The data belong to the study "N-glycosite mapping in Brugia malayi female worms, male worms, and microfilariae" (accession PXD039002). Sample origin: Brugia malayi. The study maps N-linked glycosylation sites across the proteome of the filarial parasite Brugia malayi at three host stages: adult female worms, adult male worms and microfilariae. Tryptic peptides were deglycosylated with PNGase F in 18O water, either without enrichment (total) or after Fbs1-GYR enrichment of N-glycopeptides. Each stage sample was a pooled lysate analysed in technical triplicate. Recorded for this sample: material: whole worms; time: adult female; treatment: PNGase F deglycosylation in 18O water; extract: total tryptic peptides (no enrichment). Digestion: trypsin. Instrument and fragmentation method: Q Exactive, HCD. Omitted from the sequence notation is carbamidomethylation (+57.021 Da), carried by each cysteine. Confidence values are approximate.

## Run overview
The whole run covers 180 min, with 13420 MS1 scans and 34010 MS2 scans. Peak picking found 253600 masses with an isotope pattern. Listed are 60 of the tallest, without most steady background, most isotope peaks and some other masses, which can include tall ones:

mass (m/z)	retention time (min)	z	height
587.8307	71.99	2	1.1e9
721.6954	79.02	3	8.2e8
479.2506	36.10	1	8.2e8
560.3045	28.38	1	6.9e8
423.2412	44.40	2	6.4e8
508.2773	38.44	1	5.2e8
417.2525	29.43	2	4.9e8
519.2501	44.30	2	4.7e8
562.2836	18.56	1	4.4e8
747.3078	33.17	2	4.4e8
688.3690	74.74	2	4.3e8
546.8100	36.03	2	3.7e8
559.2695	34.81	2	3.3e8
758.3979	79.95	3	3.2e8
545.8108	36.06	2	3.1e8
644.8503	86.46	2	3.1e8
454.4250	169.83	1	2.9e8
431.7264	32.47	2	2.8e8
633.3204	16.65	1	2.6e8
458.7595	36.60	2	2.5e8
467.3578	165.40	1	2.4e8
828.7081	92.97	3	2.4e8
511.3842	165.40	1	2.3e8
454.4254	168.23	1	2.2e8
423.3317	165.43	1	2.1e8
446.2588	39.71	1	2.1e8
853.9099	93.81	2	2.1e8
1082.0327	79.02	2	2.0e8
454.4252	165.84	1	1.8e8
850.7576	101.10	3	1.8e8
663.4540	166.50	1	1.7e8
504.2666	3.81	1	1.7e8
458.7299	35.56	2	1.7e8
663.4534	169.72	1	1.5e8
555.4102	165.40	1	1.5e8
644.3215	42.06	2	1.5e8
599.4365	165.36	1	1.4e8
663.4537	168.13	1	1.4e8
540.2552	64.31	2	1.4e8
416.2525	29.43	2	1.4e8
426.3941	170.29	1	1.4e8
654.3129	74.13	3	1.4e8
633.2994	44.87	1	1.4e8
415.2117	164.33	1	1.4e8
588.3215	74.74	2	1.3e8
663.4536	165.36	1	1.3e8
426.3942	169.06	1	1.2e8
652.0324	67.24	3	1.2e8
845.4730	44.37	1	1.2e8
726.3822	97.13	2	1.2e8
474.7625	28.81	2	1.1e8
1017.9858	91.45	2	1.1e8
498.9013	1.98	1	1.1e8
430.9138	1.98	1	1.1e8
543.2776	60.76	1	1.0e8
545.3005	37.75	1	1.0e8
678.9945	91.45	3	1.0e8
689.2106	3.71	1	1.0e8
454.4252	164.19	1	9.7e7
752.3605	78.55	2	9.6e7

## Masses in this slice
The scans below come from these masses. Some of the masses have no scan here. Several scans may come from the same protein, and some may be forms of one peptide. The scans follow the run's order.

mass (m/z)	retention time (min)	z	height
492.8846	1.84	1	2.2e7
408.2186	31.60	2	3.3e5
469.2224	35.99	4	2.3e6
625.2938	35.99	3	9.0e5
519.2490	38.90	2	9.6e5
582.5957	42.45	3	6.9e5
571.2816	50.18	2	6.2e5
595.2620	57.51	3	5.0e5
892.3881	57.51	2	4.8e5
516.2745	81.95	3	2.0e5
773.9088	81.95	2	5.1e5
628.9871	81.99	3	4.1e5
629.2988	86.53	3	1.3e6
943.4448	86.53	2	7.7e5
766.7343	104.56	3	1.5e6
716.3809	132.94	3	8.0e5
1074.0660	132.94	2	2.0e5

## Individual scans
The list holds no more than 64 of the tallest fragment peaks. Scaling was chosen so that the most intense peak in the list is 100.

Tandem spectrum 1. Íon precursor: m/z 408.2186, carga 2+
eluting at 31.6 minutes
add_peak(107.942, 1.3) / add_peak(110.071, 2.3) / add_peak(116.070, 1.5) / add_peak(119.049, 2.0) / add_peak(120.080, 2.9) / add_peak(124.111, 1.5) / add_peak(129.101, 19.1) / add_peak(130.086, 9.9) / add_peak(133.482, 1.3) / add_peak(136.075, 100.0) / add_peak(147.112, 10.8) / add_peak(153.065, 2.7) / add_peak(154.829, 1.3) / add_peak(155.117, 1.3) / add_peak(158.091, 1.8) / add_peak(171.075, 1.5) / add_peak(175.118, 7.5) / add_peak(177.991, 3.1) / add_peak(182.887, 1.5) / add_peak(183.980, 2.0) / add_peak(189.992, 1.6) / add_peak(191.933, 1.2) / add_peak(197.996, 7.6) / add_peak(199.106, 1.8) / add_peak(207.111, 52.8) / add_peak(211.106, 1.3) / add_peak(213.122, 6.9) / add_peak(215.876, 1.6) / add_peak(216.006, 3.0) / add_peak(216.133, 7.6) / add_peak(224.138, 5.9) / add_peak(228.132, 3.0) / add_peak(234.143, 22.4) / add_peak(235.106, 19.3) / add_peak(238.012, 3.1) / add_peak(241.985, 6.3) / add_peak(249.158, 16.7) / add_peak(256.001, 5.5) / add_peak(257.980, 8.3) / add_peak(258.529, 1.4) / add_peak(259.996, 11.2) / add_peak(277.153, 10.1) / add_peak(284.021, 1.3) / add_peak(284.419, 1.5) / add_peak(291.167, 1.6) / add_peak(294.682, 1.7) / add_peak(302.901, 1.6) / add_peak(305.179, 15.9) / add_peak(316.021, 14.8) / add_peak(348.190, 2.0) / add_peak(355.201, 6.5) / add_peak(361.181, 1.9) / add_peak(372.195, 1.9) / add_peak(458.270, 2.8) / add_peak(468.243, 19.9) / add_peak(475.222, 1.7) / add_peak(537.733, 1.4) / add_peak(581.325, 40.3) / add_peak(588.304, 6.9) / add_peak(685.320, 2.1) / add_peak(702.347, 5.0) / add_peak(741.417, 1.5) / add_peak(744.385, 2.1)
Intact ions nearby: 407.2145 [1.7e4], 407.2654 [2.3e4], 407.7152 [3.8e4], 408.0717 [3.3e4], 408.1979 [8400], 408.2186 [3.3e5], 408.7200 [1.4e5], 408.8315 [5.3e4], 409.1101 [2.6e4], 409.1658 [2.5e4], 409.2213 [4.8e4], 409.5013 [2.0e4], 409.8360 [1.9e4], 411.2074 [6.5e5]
Assignments: 147.112 [y1 +K]; 234.143 [y2 +S]; 305.179 [y3 +A]; 468.243 [y4 +Y]; 581.325 [y5 +I]; 291.167 [y5++]; 744.385 [y6 +Y]; 235.106 [b2 +AY]; 348.190 [b3 +I]; 129.101 [y1-H2O]; 130.086 [y1-NH3]; 216.133 [y2-H2O]; 207.111 [a2]; 249.158 [internal-YI-CO]; 277.153 [internal-YI]; 136.075 [immonium Y]
Top candidate: AYIYASK, confident

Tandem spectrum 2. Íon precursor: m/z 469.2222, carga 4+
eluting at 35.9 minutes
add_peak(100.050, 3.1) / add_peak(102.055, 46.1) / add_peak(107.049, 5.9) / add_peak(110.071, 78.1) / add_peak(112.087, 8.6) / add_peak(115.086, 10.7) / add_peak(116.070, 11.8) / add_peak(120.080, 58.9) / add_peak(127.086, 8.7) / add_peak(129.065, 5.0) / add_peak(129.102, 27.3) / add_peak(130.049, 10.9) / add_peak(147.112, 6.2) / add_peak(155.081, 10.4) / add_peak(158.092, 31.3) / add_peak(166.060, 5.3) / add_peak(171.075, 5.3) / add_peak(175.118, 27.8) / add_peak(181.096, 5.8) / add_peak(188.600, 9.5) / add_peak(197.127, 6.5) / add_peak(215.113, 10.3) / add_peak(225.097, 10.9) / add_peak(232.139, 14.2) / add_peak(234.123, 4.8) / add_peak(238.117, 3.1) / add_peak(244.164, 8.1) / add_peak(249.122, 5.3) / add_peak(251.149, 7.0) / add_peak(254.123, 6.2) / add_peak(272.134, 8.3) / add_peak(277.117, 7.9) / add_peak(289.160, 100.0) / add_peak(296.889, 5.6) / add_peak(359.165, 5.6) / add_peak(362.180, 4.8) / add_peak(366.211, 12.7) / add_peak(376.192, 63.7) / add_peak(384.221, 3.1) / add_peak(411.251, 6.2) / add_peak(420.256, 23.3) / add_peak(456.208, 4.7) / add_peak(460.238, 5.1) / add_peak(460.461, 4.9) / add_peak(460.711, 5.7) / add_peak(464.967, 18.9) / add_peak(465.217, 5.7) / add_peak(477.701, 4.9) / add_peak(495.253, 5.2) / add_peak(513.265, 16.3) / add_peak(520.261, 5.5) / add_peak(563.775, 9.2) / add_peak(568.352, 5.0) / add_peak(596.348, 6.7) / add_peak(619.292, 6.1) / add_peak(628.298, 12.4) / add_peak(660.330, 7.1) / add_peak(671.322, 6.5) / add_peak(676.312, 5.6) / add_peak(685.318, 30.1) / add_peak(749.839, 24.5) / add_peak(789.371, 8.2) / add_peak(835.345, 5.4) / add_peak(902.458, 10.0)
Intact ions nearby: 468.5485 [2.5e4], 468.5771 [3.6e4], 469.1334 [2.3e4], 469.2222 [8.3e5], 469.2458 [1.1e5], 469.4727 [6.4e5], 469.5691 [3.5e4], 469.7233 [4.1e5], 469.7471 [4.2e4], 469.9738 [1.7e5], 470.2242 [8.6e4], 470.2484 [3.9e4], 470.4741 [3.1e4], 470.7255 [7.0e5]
Assignments: 175.118 [y1 +R]; 232.139 [y2 +G]; 289.160 [y3 +G]; 376.192 [y4 +S]; 188.600 [y4++]; 835.345 [y8]; 384.221 [b4]; 513.265 [b5 +E]; 660.330 [b6 +F]; 789.371 [b7 +E]; 902.458 [b8 +I]; 520.261 [b9++ +H]; 563.775 [b10++ +S]; 628.298 [b11++ +E]; 685.318 [b12++ +N]; 749.839 [b13++ +E]; 158.092 [y1-NH3]; 215.113 [y2-NH3]; 272.134 [y3-NH3]; 359.165 [y4-NH3]; 477.701 [y9-H2O++]; 366.211 [b4-H2O]; 495.253 [b5-H2O]; 619.292 [b11-H2O++]; 676.312 [b12-H2O++]; 464.967 [parent-NH3++++]; 127.086 [internal-GP-CO]; 155.081 [internal-GP]; 225.097 [internal-HS]; 249.122 [internal-EF-CO]; 251.149 [internal-IH]; 277.117 [internal-EF]; 102.055 [immonium E]; 110.071 [immonium H]; 112.087 [immonium R-NH3]; 120.080 [immonium F]; 465.217 [parent-NH3++++ 13C]
Top candidate: KGPTEFEIHSENESGGR, confident

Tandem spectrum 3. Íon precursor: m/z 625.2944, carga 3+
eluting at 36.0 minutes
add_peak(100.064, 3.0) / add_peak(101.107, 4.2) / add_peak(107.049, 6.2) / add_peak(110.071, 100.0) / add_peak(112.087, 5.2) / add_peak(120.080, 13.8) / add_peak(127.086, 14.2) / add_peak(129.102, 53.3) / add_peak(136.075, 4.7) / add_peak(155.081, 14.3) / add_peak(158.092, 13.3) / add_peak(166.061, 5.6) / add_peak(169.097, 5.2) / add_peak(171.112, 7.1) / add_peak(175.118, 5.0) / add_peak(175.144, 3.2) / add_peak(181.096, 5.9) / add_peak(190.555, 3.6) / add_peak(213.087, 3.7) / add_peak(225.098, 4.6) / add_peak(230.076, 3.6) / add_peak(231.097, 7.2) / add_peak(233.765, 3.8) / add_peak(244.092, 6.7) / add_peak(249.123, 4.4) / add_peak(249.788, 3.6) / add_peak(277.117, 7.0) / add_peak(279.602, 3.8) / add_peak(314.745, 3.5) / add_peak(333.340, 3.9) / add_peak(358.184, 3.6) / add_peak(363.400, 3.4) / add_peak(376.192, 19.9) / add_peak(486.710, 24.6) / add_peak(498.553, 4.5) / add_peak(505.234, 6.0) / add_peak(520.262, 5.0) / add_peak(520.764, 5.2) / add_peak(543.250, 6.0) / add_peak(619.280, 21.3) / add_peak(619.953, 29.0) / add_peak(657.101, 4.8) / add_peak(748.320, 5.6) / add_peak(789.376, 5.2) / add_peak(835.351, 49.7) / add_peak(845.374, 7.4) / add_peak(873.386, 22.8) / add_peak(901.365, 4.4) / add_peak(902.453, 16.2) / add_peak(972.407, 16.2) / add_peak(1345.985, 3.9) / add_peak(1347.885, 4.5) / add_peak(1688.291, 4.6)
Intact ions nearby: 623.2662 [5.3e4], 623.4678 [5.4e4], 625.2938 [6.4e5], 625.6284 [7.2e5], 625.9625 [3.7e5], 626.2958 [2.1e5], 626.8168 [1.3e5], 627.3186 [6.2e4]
Same neutral mass as scan 2, at another charge and at about the same time. The peaks in common include that scan's b7, b8, b9++, y1, y4 and y8.
Assignments: 175.118 [y1 +R]; 376.192 [y4 +SGG]; 505.234 [y5 +E]; 619.280 [y6 +N]; 748.320 [y7 +E]; 835.351 [y8 +S]; 972.407 [y9 +H]; 486.710 [y9++]; 543.250 [y10++ +I]; 873.386 [y16++]; 789.376 [b7]; 902.453 [b8 +I]; 520.262 [b9++ +H]; 158.092 [y1-NH3]; 358.184 [y4-H2O]; 169.097 [b2-NH3]; 101.107 [a1]; 127.086 [internal-GP-CO]; 155.081 [internal-GP]; 213.087 [internal-TE-H2O]; 225.098 [internal-HS]; 231.097 [internal-TE]; 244.092 [internal-EN]; 249.123 [internal-EF-CO]; 277.117 [internal-EF]; 110.071 [immonium H]; 112.087 [immonium R-NH3]; 120.080 [immonium F]; 520.764 [b9++ 13C]
Top candidate: KGPTEFEIHSENESGGR, confident

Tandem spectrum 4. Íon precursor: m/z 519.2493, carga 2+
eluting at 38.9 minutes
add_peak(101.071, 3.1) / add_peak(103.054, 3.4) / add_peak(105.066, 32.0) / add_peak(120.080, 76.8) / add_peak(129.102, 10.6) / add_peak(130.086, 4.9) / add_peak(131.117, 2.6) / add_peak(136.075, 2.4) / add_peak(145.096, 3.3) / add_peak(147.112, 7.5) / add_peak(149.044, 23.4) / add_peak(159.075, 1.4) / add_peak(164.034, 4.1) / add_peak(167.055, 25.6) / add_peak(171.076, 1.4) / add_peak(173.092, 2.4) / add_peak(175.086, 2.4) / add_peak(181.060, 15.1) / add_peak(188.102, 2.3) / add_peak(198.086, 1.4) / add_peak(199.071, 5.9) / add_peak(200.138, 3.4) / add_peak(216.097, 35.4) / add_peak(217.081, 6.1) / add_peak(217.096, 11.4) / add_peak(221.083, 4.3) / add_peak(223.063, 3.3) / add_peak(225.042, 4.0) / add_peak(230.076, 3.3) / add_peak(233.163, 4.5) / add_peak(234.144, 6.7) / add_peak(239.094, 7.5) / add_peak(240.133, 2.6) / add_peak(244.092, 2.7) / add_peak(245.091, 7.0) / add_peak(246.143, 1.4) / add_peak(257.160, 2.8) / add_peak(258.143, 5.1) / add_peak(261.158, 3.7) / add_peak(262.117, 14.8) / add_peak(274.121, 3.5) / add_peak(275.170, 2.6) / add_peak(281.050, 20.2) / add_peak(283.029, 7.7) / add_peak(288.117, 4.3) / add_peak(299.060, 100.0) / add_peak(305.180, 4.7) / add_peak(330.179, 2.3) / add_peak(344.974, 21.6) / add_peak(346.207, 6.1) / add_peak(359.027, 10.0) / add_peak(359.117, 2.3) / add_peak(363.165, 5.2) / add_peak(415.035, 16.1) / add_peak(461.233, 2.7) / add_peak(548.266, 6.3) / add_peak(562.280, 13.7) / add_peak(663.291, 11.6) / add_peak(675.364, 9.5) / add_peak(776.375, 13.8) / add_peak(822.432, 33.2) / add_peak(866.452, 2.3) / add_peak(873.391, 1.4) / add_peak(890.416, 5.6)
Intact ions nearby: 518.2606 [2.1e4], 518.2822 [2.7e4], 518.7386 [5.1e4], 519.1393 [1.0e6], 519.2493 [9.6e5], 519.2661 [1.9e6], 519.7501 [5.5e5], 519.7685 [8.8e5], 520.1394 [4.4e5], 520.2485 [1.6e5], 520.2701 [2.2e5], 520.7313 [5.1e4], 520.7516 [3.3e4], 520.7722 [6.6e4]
Assignments: 147.112 [y1 +K]; 234.144 [y2 +S]; 305.180 [y3 +A]; 548.266 [y5 +NE]; 663.291 [y6 +D]; 776.375 [y7 +I]; 890.416 [y8 +N]; 262.117 [b2 +FN]; 129.102 [y1-H2O]; 130.086 [y1-NH3]; 873.391 [y8-NH3]; 245.091 [b2-NH3]; 288.117 [internal-EAS]; 359.117 [internal-DNE]; 120.080 [immonium F]
Top candidate: FNIDNEASK, confident

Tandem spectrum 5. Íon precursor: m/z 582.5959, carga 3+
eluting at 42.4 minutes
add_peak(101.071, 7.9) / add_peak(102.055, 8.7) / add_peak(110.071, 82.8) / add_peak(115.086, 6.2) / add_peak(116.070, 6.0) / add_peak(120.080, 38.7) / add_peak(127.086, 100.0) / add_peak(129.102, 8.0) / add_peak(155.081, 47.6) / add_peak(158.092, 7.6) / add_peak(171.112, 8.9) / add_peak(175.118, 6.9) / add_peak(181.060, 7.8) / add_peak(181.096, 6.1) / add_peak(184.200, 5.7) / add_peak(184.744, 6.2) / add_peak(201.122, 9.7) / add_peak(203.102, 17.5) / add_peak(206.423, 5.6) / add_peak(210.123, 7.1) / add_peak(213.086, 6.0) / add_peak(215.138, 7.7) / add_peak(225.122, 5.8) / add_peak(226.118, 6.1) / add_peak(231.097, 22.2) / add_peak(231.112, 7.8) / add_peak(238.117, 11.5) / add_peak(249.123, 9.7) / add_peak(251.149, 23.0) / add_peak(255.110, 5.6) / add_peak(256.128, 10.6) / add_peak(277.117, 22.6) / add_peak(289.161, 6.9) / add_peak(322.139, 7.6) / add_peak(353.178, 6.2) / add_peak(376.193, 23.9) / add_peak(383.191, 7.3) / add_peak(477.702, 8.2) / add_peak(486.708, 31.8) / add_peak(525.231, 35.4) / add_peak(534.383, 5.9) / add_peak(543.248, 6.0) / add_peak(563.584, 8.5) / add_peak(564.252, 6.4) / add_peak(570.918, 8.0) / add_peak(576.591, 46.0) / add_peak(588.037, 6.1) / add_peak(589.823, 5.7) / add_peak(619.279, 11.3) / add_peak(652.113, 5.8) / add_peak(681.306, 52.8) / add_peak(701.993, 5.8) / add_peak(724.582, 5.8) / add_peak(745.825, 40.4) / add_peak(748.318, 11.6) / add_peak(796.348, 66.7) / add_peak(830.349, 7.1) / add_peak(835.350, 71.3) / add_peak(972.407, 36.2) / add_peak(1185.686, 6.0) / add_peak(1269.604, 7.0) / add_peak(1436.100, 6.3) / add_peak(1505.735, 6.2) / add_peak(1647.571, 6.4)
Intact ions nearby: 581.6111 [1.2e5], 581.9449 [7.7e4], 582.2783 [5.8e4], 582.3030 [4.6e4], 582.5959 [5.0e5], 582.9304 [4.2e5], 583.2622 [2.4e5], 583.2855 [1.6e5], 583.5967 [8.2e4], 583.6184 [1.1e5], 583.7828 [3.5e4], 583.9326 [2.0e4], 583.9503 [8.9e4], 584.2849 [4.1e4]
Against scan 2, the neutral mass is about 128.09 Da lighter. Shared peaks include that scan's y1, y3, y4 and y8. Moved by the same mass, divided by the ion's charge: scan 2's b4 to 256.128 (b3 here), b11++ to 564.252 (b10++ here).
Assignments: 175.118 [y1 +R]; 289.161 [y3 +GG]; 376.193 [y4 +S]; 619.279 [y6 +NE]; 748.318 [y7 +E]; 835.350 [y8 +S]; 972.407 [y9 +H]; 486.708 [y9++]; 543.248 [y10++ +I]; 681.306 [y12++ +FE]; 745.825 [y13++ +E]; 796.348 [y14++ +T]; 563.584 [y15+++ +P]; 155.081 [b2 +GP]; 256.128 [b3 +T]; 564.252 [b10++]; 158.092 [y1-NH3]; 477.702 [y9-H2O++]; 238.117 [b3-H2O]; 127.086 [a2]; 576.591 [parent-H2O+++]; 203.102 [internal-TE-CO]; 213.086 [internal-TE-H2O]; 231.097 [internal-TE]; 249.123 [internal-EF-CO]; 251.149 [internal-IH]; 277.117 [internal-EF]; 102.055 [immonium E]; 110.071 [immonium H]; 120.080 [immonium F]
Top candidate: GPTEFEIHSENESGGR, confident

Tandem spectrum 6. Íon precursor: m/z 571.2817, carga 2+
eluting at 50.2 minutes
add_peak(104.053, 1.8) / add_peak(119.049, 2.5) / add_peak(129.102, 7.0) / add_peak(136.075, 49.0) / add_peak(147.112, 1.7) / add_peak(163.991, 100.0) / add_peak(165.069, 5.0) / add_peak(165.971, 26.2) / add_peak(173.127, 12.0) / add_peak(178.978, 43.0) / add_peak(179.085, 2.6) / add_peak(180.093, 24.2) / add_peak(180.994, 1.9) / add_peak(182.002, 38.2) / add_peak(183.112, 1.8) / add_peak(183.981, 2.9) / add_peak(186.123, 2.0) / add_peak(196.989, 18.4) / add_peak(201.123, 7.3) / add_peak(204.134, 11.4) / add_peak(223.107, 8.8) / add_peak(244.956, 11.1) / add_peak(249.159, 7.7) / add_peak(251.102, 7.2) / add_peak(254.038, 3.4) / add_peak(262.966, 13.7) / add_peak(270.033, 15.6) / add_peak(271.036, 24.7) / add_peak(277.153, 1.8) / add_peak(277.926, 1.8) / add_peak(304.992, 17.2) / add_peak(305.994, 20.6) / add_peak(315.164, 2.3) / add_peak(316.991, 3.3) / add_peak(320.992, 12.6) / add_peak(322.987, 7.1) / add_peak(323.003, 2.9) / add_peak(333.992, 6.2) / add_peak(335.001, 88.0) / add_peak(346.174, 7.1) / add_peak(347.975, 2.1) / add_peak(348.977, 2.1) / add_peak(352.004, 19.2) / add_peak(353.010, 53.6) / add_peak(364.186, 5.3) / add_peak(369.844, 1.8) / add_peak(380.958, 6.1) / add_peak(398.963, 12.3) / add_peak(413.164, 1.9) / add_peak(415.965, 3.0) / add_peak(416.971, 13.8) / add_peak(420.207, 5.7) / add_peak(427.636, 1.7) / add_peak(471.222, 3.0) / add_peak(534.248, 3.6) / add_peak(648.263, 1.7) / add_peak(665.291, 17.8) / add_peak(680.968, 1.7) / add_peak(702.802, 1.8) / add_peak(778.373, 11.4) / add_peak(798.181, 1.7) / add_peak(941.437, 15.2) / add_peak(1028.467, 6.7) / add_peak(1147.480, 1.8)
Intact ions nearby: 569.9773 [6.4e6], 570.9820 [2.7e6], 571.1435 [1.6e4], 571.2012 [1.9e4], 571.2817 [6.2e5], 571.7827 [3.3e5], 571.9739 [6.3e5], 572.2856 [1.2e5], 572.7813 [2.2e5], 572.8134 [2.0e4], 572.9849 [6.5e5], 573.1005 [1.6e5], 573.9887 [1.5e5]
Assignments: 147.112 [y1 +K]; 204.134 [y2 +G]; 420.207 [y4 +SE]; 534.248 [y5 +N]; 665.291 [y6 +M]; 778.373 [y7 +L]; 941.437 [y8 +Y]; 471.222 [y8++]; 1028.467 [y9 +S]; 201.123 [b2 +LS]; 364.186 [b3 +Y]; 129.102 [y1-H2O]; 186.123 [y2-H2O]; 315.164 [y3-H2O]; 648.263 [y6-NH3]; 183.112 [b2-H2O]; 346.174 [b3-H2O]; 173.127 [a2]; 104.053 [immonium M]; 136.075 [immonium Y]
Top candidate: LSYLMNSEGK, confident

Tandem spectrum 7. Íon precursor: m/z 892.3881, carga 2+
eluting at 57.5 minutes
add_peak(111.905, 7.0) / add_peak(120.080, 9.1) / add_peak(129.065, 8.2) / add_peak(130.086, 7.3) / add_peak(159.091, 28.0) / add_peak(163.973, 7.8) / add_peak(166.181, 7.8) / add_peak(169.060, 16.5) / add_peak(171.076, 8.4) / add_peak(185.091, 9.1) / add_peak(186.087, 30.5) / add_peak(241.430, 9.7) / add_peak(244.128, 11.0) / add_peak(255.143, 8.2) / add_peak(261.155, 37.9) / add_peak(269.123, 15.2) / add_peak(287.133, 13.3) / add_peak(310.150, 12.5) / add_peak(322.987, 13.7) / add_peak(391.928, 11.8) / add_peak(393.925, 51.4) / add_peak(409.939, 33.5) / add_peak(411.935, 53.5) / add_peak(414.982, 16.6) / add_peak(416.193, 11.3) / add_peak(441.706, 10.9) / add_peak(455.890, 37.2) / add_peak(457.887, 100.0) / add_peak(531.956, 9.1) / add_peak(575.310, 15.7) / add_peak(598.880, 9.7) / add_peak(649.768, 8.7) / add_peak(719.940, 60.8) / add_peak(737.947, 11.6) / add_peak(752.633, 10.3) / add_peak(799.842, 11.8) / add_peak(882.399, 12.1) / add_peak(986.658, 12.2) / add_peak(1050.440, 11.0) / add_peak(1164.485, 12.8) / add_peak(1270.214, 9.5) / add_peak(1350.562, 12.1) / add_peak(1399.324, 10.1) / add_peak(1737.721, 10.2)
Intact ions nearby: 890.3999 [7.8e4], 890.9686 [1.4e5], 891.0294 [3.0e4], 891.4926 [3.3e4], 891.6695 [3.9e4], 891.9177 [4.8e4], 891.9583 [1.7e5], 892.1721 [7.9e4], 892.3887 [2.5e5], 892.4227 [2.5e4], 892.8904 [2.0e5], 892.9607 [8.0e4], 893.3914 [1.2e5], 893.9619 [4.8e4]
Assignments: 261.155 [y2 +NK]; 575.310 [y5 +TNV]; 1050.440 [y9]; 1164.485 [y10 +N]; 1350.562 [y11 +W]; 799.842 [y13++ +TF]; 186.087 [b2 +GQ]; 287.133 [b3 +T]; 130.086 [y1-NH3]; 244.128 [y2-NH3]; 169.060 [b2-NH3]; 269.123 [b3-H2O]; 416.193 [b4-H2O]; 120.080 [immonium F]; 159.091 [immonium W]
Top candidate: GQTFWNCDAETNVNK, confident

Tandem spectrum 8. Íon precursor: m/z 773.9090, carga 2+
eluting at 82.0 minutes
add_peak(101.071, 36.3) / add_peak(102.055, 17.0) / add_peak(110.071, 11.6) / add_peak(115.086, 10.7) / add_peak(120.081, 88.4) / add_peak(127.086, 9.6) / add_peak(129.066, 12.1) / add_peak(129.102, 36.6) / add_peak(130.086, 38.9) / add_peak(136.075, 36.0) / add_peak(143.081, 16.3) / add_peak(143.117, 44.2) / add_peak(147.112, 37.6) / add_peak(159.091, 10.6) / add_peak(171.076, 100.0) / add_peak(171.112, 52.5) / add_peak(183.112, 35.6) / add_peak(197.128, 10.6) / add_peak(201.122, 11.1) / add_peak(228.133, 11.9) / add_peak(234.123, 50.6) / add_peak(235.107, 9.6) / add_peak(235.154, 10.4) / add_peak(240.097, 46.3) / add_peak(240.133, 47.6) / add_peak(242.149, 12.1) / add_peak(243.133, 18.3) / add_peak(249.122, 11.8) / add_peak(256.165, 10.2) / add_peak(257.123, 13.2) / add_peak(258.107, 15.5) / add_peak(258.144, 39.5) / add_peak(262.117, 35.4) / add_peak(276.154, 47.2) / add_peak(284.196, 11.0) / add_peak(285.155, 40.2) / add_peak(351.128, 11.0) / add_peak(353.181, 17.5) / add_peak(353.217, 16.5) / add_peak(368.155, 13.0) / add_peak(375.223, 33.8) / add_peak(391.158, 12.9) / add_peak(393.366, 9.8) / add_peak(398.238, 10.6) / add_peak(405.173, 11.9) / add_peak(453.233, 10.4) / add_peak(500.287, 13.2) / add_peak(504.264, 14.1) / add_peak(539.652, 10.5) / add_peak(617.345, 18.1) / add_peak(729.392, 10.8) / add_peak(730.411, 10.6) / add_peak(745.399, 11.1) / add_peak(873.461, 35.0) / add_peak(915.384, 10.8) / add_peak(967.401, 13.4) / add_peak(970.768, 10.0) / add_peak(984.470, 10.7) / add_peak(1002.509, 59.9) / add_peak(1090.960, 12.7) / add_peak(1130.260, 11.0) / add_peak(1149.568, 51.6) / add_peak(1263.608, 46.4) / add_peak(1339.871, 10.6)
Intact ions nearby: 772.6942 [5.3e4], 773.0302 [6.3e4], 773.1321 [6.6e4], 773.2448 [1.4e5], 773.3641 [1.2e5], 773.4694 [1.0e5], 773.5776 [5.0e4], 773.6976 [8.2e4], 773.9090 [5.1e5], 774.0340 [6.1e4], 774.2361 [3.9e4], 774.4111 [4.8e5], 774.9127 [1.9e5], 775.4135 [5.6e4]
Assignments: 147.112 [y1 +K]; 276.154 [y2 +E]; 375.223 [y3 +V]; 504.264 [y4 +E]; 617.345 [y5 +L]; 745.399 [y6 +Q]; 873.461 [y7 +Q]; 1002.509 [y8 +E]; 1149.568 [y9 +F]; 1263.608 [y10 +N]; 171.112 [b2 +IG]; 284.196 [b3 +I]; 398.238 [b4 +N]; 129.102 [y1-H2O]; 130.086 [y1-NH3]; 258.144 [y2-H2O]; 143.117 [a2]; 228.133 [internal-IN]; 234.123 [internal-NF-CO]; 240.097 [internal-EQ-H2O]; 242.149 [internal-QL]; 243.133 [internal-LE]; 257.123 [internal-QQ]; 258.107 [internal-EQ]; 262.117 [internal-NF]; 285.155 [internal-GIN]; 391.158 [internal-NFE]; 405.173 [internal-FEQ]; 101.071 [immonium Q]; 102.055 [immonium E]; 120.081 [immonium F]
Top candidate: IGINFEQQLEVEK, confident

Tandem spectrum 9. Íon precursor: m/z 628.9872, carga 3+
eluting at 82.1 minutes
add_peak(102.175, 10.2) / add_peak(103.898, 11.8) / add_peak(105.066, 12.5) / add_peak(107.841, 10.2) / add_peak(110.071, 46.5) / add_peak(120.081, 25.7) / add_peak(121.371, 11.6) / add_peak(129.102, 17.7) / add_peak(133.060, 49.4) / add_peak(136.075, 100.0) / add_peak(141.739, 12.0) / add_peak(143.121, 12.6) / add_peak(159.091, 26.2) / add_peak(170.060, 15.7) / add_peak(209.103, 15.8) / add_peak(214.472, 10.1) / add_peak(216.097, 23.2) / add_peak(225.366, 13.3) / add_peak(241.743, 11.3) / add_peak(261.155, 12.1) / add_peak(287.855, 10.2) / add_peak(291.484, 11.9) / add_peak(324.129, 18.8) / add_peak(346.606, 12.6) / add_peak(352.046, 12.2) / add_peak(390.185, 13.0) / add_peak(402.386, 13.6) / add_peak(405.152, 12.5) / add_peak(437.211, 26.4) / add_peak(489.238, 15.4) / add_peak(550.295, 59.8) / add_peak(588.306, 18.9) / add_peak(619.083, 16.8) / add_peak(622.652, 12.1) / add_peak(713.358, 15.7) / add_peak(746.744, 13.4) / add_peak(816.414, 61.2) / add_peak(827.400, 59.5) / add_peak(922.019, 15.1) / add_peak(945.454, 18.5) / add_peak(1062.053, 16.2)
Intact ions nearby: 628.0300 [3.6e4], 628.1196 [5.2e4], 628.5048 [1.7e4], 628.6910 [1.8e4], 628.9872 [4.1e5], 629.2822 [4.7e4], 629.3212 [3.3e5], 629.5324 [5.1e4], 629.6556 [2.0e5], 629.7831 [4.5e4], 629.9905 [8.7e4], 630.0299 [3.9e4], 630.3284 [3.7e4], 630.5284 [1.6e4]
Assignments: 261.155 [y2 +NK]; 489.238 [y4 +NN]; 588.306 [y5 +V]; 816.414 [y7 +LD]; 945.454 [y8 +E]; 209.103 [b2 +HA]; 324.129 [b3 +D]; 437.211 [b4 +I]; 550.295 [b5 +L]; 713.358 [b6 +Y]; 827.400 [b7 +N]; 129.102 [y1-H2O]; 110.071 [immonium H]; 136.075 [immonium Y]
Top candidate: HADILYNLELDVNNNK, confident

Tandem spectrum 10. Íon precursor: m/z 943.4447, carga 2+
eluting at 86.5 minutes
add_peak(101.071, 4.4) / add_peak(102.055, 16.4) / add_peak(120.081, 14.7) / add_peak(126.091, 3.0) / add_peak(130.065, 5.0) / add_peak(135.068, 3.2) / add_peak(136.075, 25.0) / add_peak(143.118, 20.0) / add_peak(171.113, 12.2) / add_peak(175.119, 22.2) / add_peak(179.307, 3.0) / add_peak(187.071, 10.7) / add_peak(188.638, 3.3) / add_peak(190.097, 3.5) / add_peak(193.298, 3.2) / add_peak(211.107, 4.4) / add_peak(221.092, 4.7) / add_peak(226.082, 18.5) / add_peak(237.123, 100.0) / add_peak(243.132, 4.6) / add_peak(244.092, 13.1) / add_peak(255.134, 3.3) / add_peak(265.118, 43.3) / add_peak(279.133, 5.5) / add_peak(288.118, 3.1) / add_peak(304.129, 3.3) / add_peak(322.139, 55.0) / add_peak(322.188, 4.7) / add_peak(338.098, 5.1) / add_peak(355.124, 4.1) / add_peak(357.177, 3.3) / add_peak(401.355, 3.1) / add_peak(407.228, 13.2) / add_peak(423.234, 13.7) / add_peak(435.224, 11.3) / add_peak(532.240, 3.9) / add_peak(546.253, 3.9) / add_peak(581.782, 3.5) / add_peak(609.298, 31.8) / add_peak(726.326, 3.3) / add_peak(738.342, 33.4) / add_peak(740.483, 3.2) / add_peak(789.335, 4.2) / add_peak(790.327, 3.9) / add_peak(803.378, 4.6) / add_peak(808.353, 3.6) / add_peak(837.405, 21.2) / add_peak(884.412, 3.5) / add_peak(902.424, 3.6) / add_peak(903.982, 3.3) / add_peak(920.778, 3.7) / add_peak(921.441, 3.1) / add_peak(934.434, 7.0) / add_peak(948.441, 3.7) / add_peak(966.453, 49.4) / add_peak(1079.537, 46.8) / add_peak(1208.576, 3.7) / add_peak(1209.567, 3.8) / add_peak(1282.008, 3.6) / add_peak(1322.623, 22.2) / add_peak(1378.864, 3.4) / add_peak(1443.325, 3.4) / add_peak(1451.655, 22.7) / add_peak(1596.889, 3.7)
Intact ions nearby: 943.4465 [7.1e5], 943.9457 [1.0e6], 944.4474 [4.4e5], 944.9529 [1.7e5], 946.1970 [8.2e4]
Assignments: 175.119 [y1 +R]; 322.188 [y2 +F]; 423.234 [y3 +T]; 609.298 [y5 +GE]; 738.342 [y6 +E]; 837.405 [y7 +V]; 966.453 [y8 +E]; 1079.537 [y9 +I]; 1208.576 [y10 +E]; 1322.623 [y11 +N]; 1451.655 [y12 +E]; 265.118 [b2 +TY]; 322.139 [b3 +G]; 435.224 [b4 +I]; 948.441 [y8-H2O]; 884.412 [y15-NH3++]; 304.129 [b3-H2O]; 546.253 [b5-H2O]; 789.335 [b7-H2O]; 790.327 [b7-NH3]; 902.424 [b8-H2O]; 237.123 [a2]; 407.228 [a4]; 934.434 [parent-H2O++]; 143.118 [internal-GI-CO]; 171.113 [internal-GI]; 187.071 [internal-EG]; 221.092 [internal-YG]; 226.082 [internal-EN-H2O]; 243.132 [internal-IE]; 244.092 [internal-EN]; 288.118 [internal-GET]; 357.177 [internal-IEN]; 102.055 [immonium E]; 120.081 [immonium F]; 136.075 [immonium Y]
Top candidate: TYGIENEIEVEGETFR, confident

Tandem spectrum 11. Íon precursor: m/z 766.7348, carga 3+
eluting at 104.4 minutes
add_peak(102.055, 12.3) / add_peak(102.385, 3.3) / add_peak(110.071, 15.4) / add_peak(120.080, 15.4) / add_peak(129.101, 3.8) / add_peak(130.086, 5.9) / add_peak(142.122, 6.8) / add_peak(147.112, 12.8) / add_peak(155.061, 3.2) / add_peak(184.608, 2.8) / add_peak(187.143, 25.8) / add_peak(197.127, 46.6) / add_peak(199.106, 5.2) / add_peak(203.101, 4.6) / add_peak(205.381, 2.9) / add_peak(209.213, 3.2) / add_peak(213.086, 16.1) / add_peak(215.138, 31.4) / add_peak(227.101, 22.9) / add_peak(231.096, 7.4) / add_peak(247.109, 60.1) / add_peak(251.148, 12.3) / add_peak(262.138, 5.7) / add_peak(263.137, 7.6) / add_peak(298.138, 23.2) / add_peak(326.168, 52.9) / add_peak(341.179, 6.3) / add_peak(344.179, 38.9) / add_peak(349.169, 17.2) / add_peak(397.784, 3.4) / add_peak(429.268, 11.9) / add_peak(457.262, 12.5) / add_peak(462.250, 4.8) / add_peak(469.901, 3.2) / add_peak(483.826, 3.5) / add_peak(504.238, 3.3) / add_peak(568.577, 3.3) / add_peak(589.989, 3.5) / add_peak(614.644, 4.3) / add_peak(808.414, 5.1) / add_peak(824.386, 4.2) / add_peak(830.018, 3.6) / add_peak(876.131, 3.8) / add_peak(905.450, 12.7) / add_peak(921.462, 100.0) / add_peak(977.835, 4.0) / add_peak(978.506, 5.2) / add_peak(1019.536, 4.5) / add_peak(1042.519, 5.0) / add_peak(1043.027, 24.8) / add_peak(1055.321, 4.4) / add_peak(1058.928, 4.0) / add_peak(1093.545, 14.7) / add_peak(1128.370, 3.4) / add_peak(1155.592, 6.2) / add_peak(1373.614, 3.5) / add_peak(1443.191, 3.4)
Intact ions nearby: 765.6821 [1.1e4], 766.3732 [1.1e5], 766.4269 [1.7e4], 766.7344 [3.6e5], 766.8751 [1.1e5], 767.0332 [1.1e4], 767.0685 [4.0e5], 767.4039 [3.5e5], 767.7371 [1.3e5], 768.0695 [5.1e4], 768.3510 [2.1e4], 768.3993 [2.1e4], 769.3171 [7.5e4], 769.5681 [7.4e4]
Assignments: 147.112 [y1 +K]; 262.138 [y2 +D]; 349.169 [y3 +S]; 462.250 [y4 +I]; 905.450 [y8]; 1155.592 [y10 +HL]; 808.414 [y14++]; 921.462 [y16++ +PE]; 1042.519 [y18++ +EI]; 215.138 [b2 +IT]; 344.179 [b3 +E]; 457.262 [b4 +I]; 129.101 [y1-H2O]; 130.086 [y1-NH3]; 197.127 [b2-H2O]; 326.168 [b3-H2O]; 187.143 [a2]; 429.268 [a4]; 199.106 [internal-PE-CO]; 203.101 [internal-TE-CO]; 213.086 [internal-TE-H2O]; 227.101 [internal-PE]; 231.096 [internal-TE]; 251.148 [internal-LH]; 298.138 [internal-PEA]; 102.055 [immonium E]; 110.071 [immonium H]; 120.080 [immonium F]
Top candidate: ITEIPEAFELHLENSLISDK, confident

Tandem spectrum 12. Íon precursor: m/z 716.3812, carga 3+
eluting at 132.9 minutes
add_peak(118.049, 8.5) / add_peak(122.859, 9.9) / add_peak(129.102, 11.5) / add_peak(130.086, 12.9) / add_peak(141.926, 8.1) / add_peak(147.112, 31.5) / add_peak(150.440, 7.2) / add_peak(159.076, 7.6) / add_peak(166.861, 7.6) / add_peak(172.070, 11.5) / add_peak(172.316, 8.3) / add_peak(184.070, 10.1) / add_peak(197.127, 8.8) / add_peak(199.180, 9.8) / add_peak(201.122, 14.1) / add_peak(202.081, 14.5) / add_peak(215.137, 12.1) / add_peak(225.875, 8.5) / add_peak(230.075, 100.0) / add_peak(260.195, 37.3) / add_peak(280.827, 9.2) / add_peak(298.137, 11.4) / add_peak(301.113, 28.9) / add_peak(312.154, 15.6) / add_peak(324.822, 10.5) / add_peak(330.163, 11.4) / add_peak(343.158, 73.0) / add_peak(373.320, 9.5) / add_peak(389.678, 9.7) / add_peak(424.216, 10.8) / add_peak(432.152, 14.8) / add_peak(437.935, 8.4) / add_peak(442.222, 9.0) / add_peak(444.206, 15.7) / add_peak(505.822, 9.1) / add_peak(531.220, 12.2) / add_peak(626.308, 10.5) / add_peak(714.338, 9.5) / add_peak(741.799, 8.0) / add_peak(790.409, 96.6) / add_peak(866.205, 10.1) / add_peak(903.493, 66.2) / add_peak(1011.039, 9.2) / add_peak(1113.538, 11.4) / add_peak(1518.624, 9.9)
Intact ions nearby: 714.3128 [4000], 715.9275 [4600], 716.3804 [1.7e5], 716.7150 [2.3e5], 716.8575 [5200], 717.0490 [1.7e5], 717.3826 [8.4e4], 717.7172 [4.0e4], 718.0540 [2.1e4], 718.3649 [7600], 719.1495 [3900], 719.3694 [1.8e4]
Assignments: 147.112 [y1 +K]; 260.195 [y2 +L]; 790.409 [y7]; 903.493 [y8 +I]; 230.075 [b2 +ND]; 343.158 [b3 +I]; 444.206 [b4 +T]; 129.102 [y1-H2O]; 130.086 [y1-NH3]; 626.308 [b6-H2O]; 1113.538 [b11-H2O]; 202.081 [a2]; 159.076 [internal-SA]; 172.070 [internal-GN]; 197.127 [internal-IT-H2O]; 201.122 [internal-SI]; 215.137 [internal-IT]; 301.113 [internal-GNE]; 312.154 [internal-DIT-H2O]; 330.163 [internal-DIT]; 432.152 [internal-GNEM]
Top candidate: NDITSISAITDIIGNEMVLK, fairly confident

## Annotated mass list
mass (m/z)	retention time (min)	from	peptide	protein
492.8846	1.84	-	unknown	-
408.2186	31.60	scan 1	AYIYASK	Vitellogenin domain-containing protein (A0A4E9FEZ1)
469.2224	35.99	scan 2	KGPTEFEIHSENESGGR	Vitellogenin domain-containing protein (A0A4E9FEZ1)
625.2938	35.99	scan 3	KGPTEFEIHSENESGGR	Vitellogenin domain-containing protein (A0A4E9FEZ1)
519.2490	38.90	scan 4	FNIDNEASK	Vitellogenin domain-containing protein (A0A4E9FEZ1)
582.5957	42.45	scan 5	GPTEFEIHSENESGGR	Vitellogenin domain-containing protein (A0A4E9FEZ1)
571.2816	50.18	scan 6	LSYLMNSEGK	Vitellogenin domain-containing protein (A0A4E9FEZ1)
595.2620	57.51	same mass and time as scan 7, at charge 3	GQTFWNCDAETNVNK	Vitellogenin domain-containing protein (A0A4E9FEZ1)
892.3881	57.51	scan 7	GQTFWNCDAETNVNK	Vitellogenin domain-containing protein (A0A4E9FEZ1)
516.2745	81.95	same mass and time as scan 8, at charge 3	IGINFEQQLEVEK	Vitellogenin domain-containing protein (A0A4E9FEZ1)
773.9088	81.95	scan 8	IGINFEQQLEVEK	Vitellogenin domain-containing protein (A0A4E9FEZ1)
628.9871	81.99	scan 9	HADILYNLELDVNNNK	Vitellogenin domain-containing protein (A0A4E9FEZ1)
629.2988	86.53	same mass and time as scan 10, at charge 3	TYGIENEIEVEGETFR	Vitellogenin domain-containing protein (A0A4E9FEZ1)
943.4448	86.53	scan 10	TYGIENEIEVEGETFR	Vitellogenin domain-containing protein (A0A4E9FEZ1)
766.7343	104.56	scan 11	ITEIPEAFELHLENSLISDK	Vitellogenin domain-containing protein (A0A4E9FEZ1)
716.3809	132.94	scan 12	NDITSISAITDIIGNEMVLK	Vitellogenin domain-containing protein (A0A4E9FEZ1)
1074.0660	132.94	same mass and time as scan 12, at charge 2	NDITSISAITDIIGNEMVLK	Vitellogenin domain-containing protein (A0A4E9FEZ1)

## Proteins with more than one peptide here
- Scans 1, 2, 3, 4, 5, 6, 7, 8, 9, 10, 11 and 12: 11 peptides of Vitellogenin domain-containing protein (Bm14109, A0A4E9FEZ1). These scans cover residues 1593-1599, 1605-1617, 1645-1664, 1727-1741, 1764-1773, 1776-1784, 1793-1808, 1829-1845, 1863-1882 and 1899-1914 of its 3125 residues.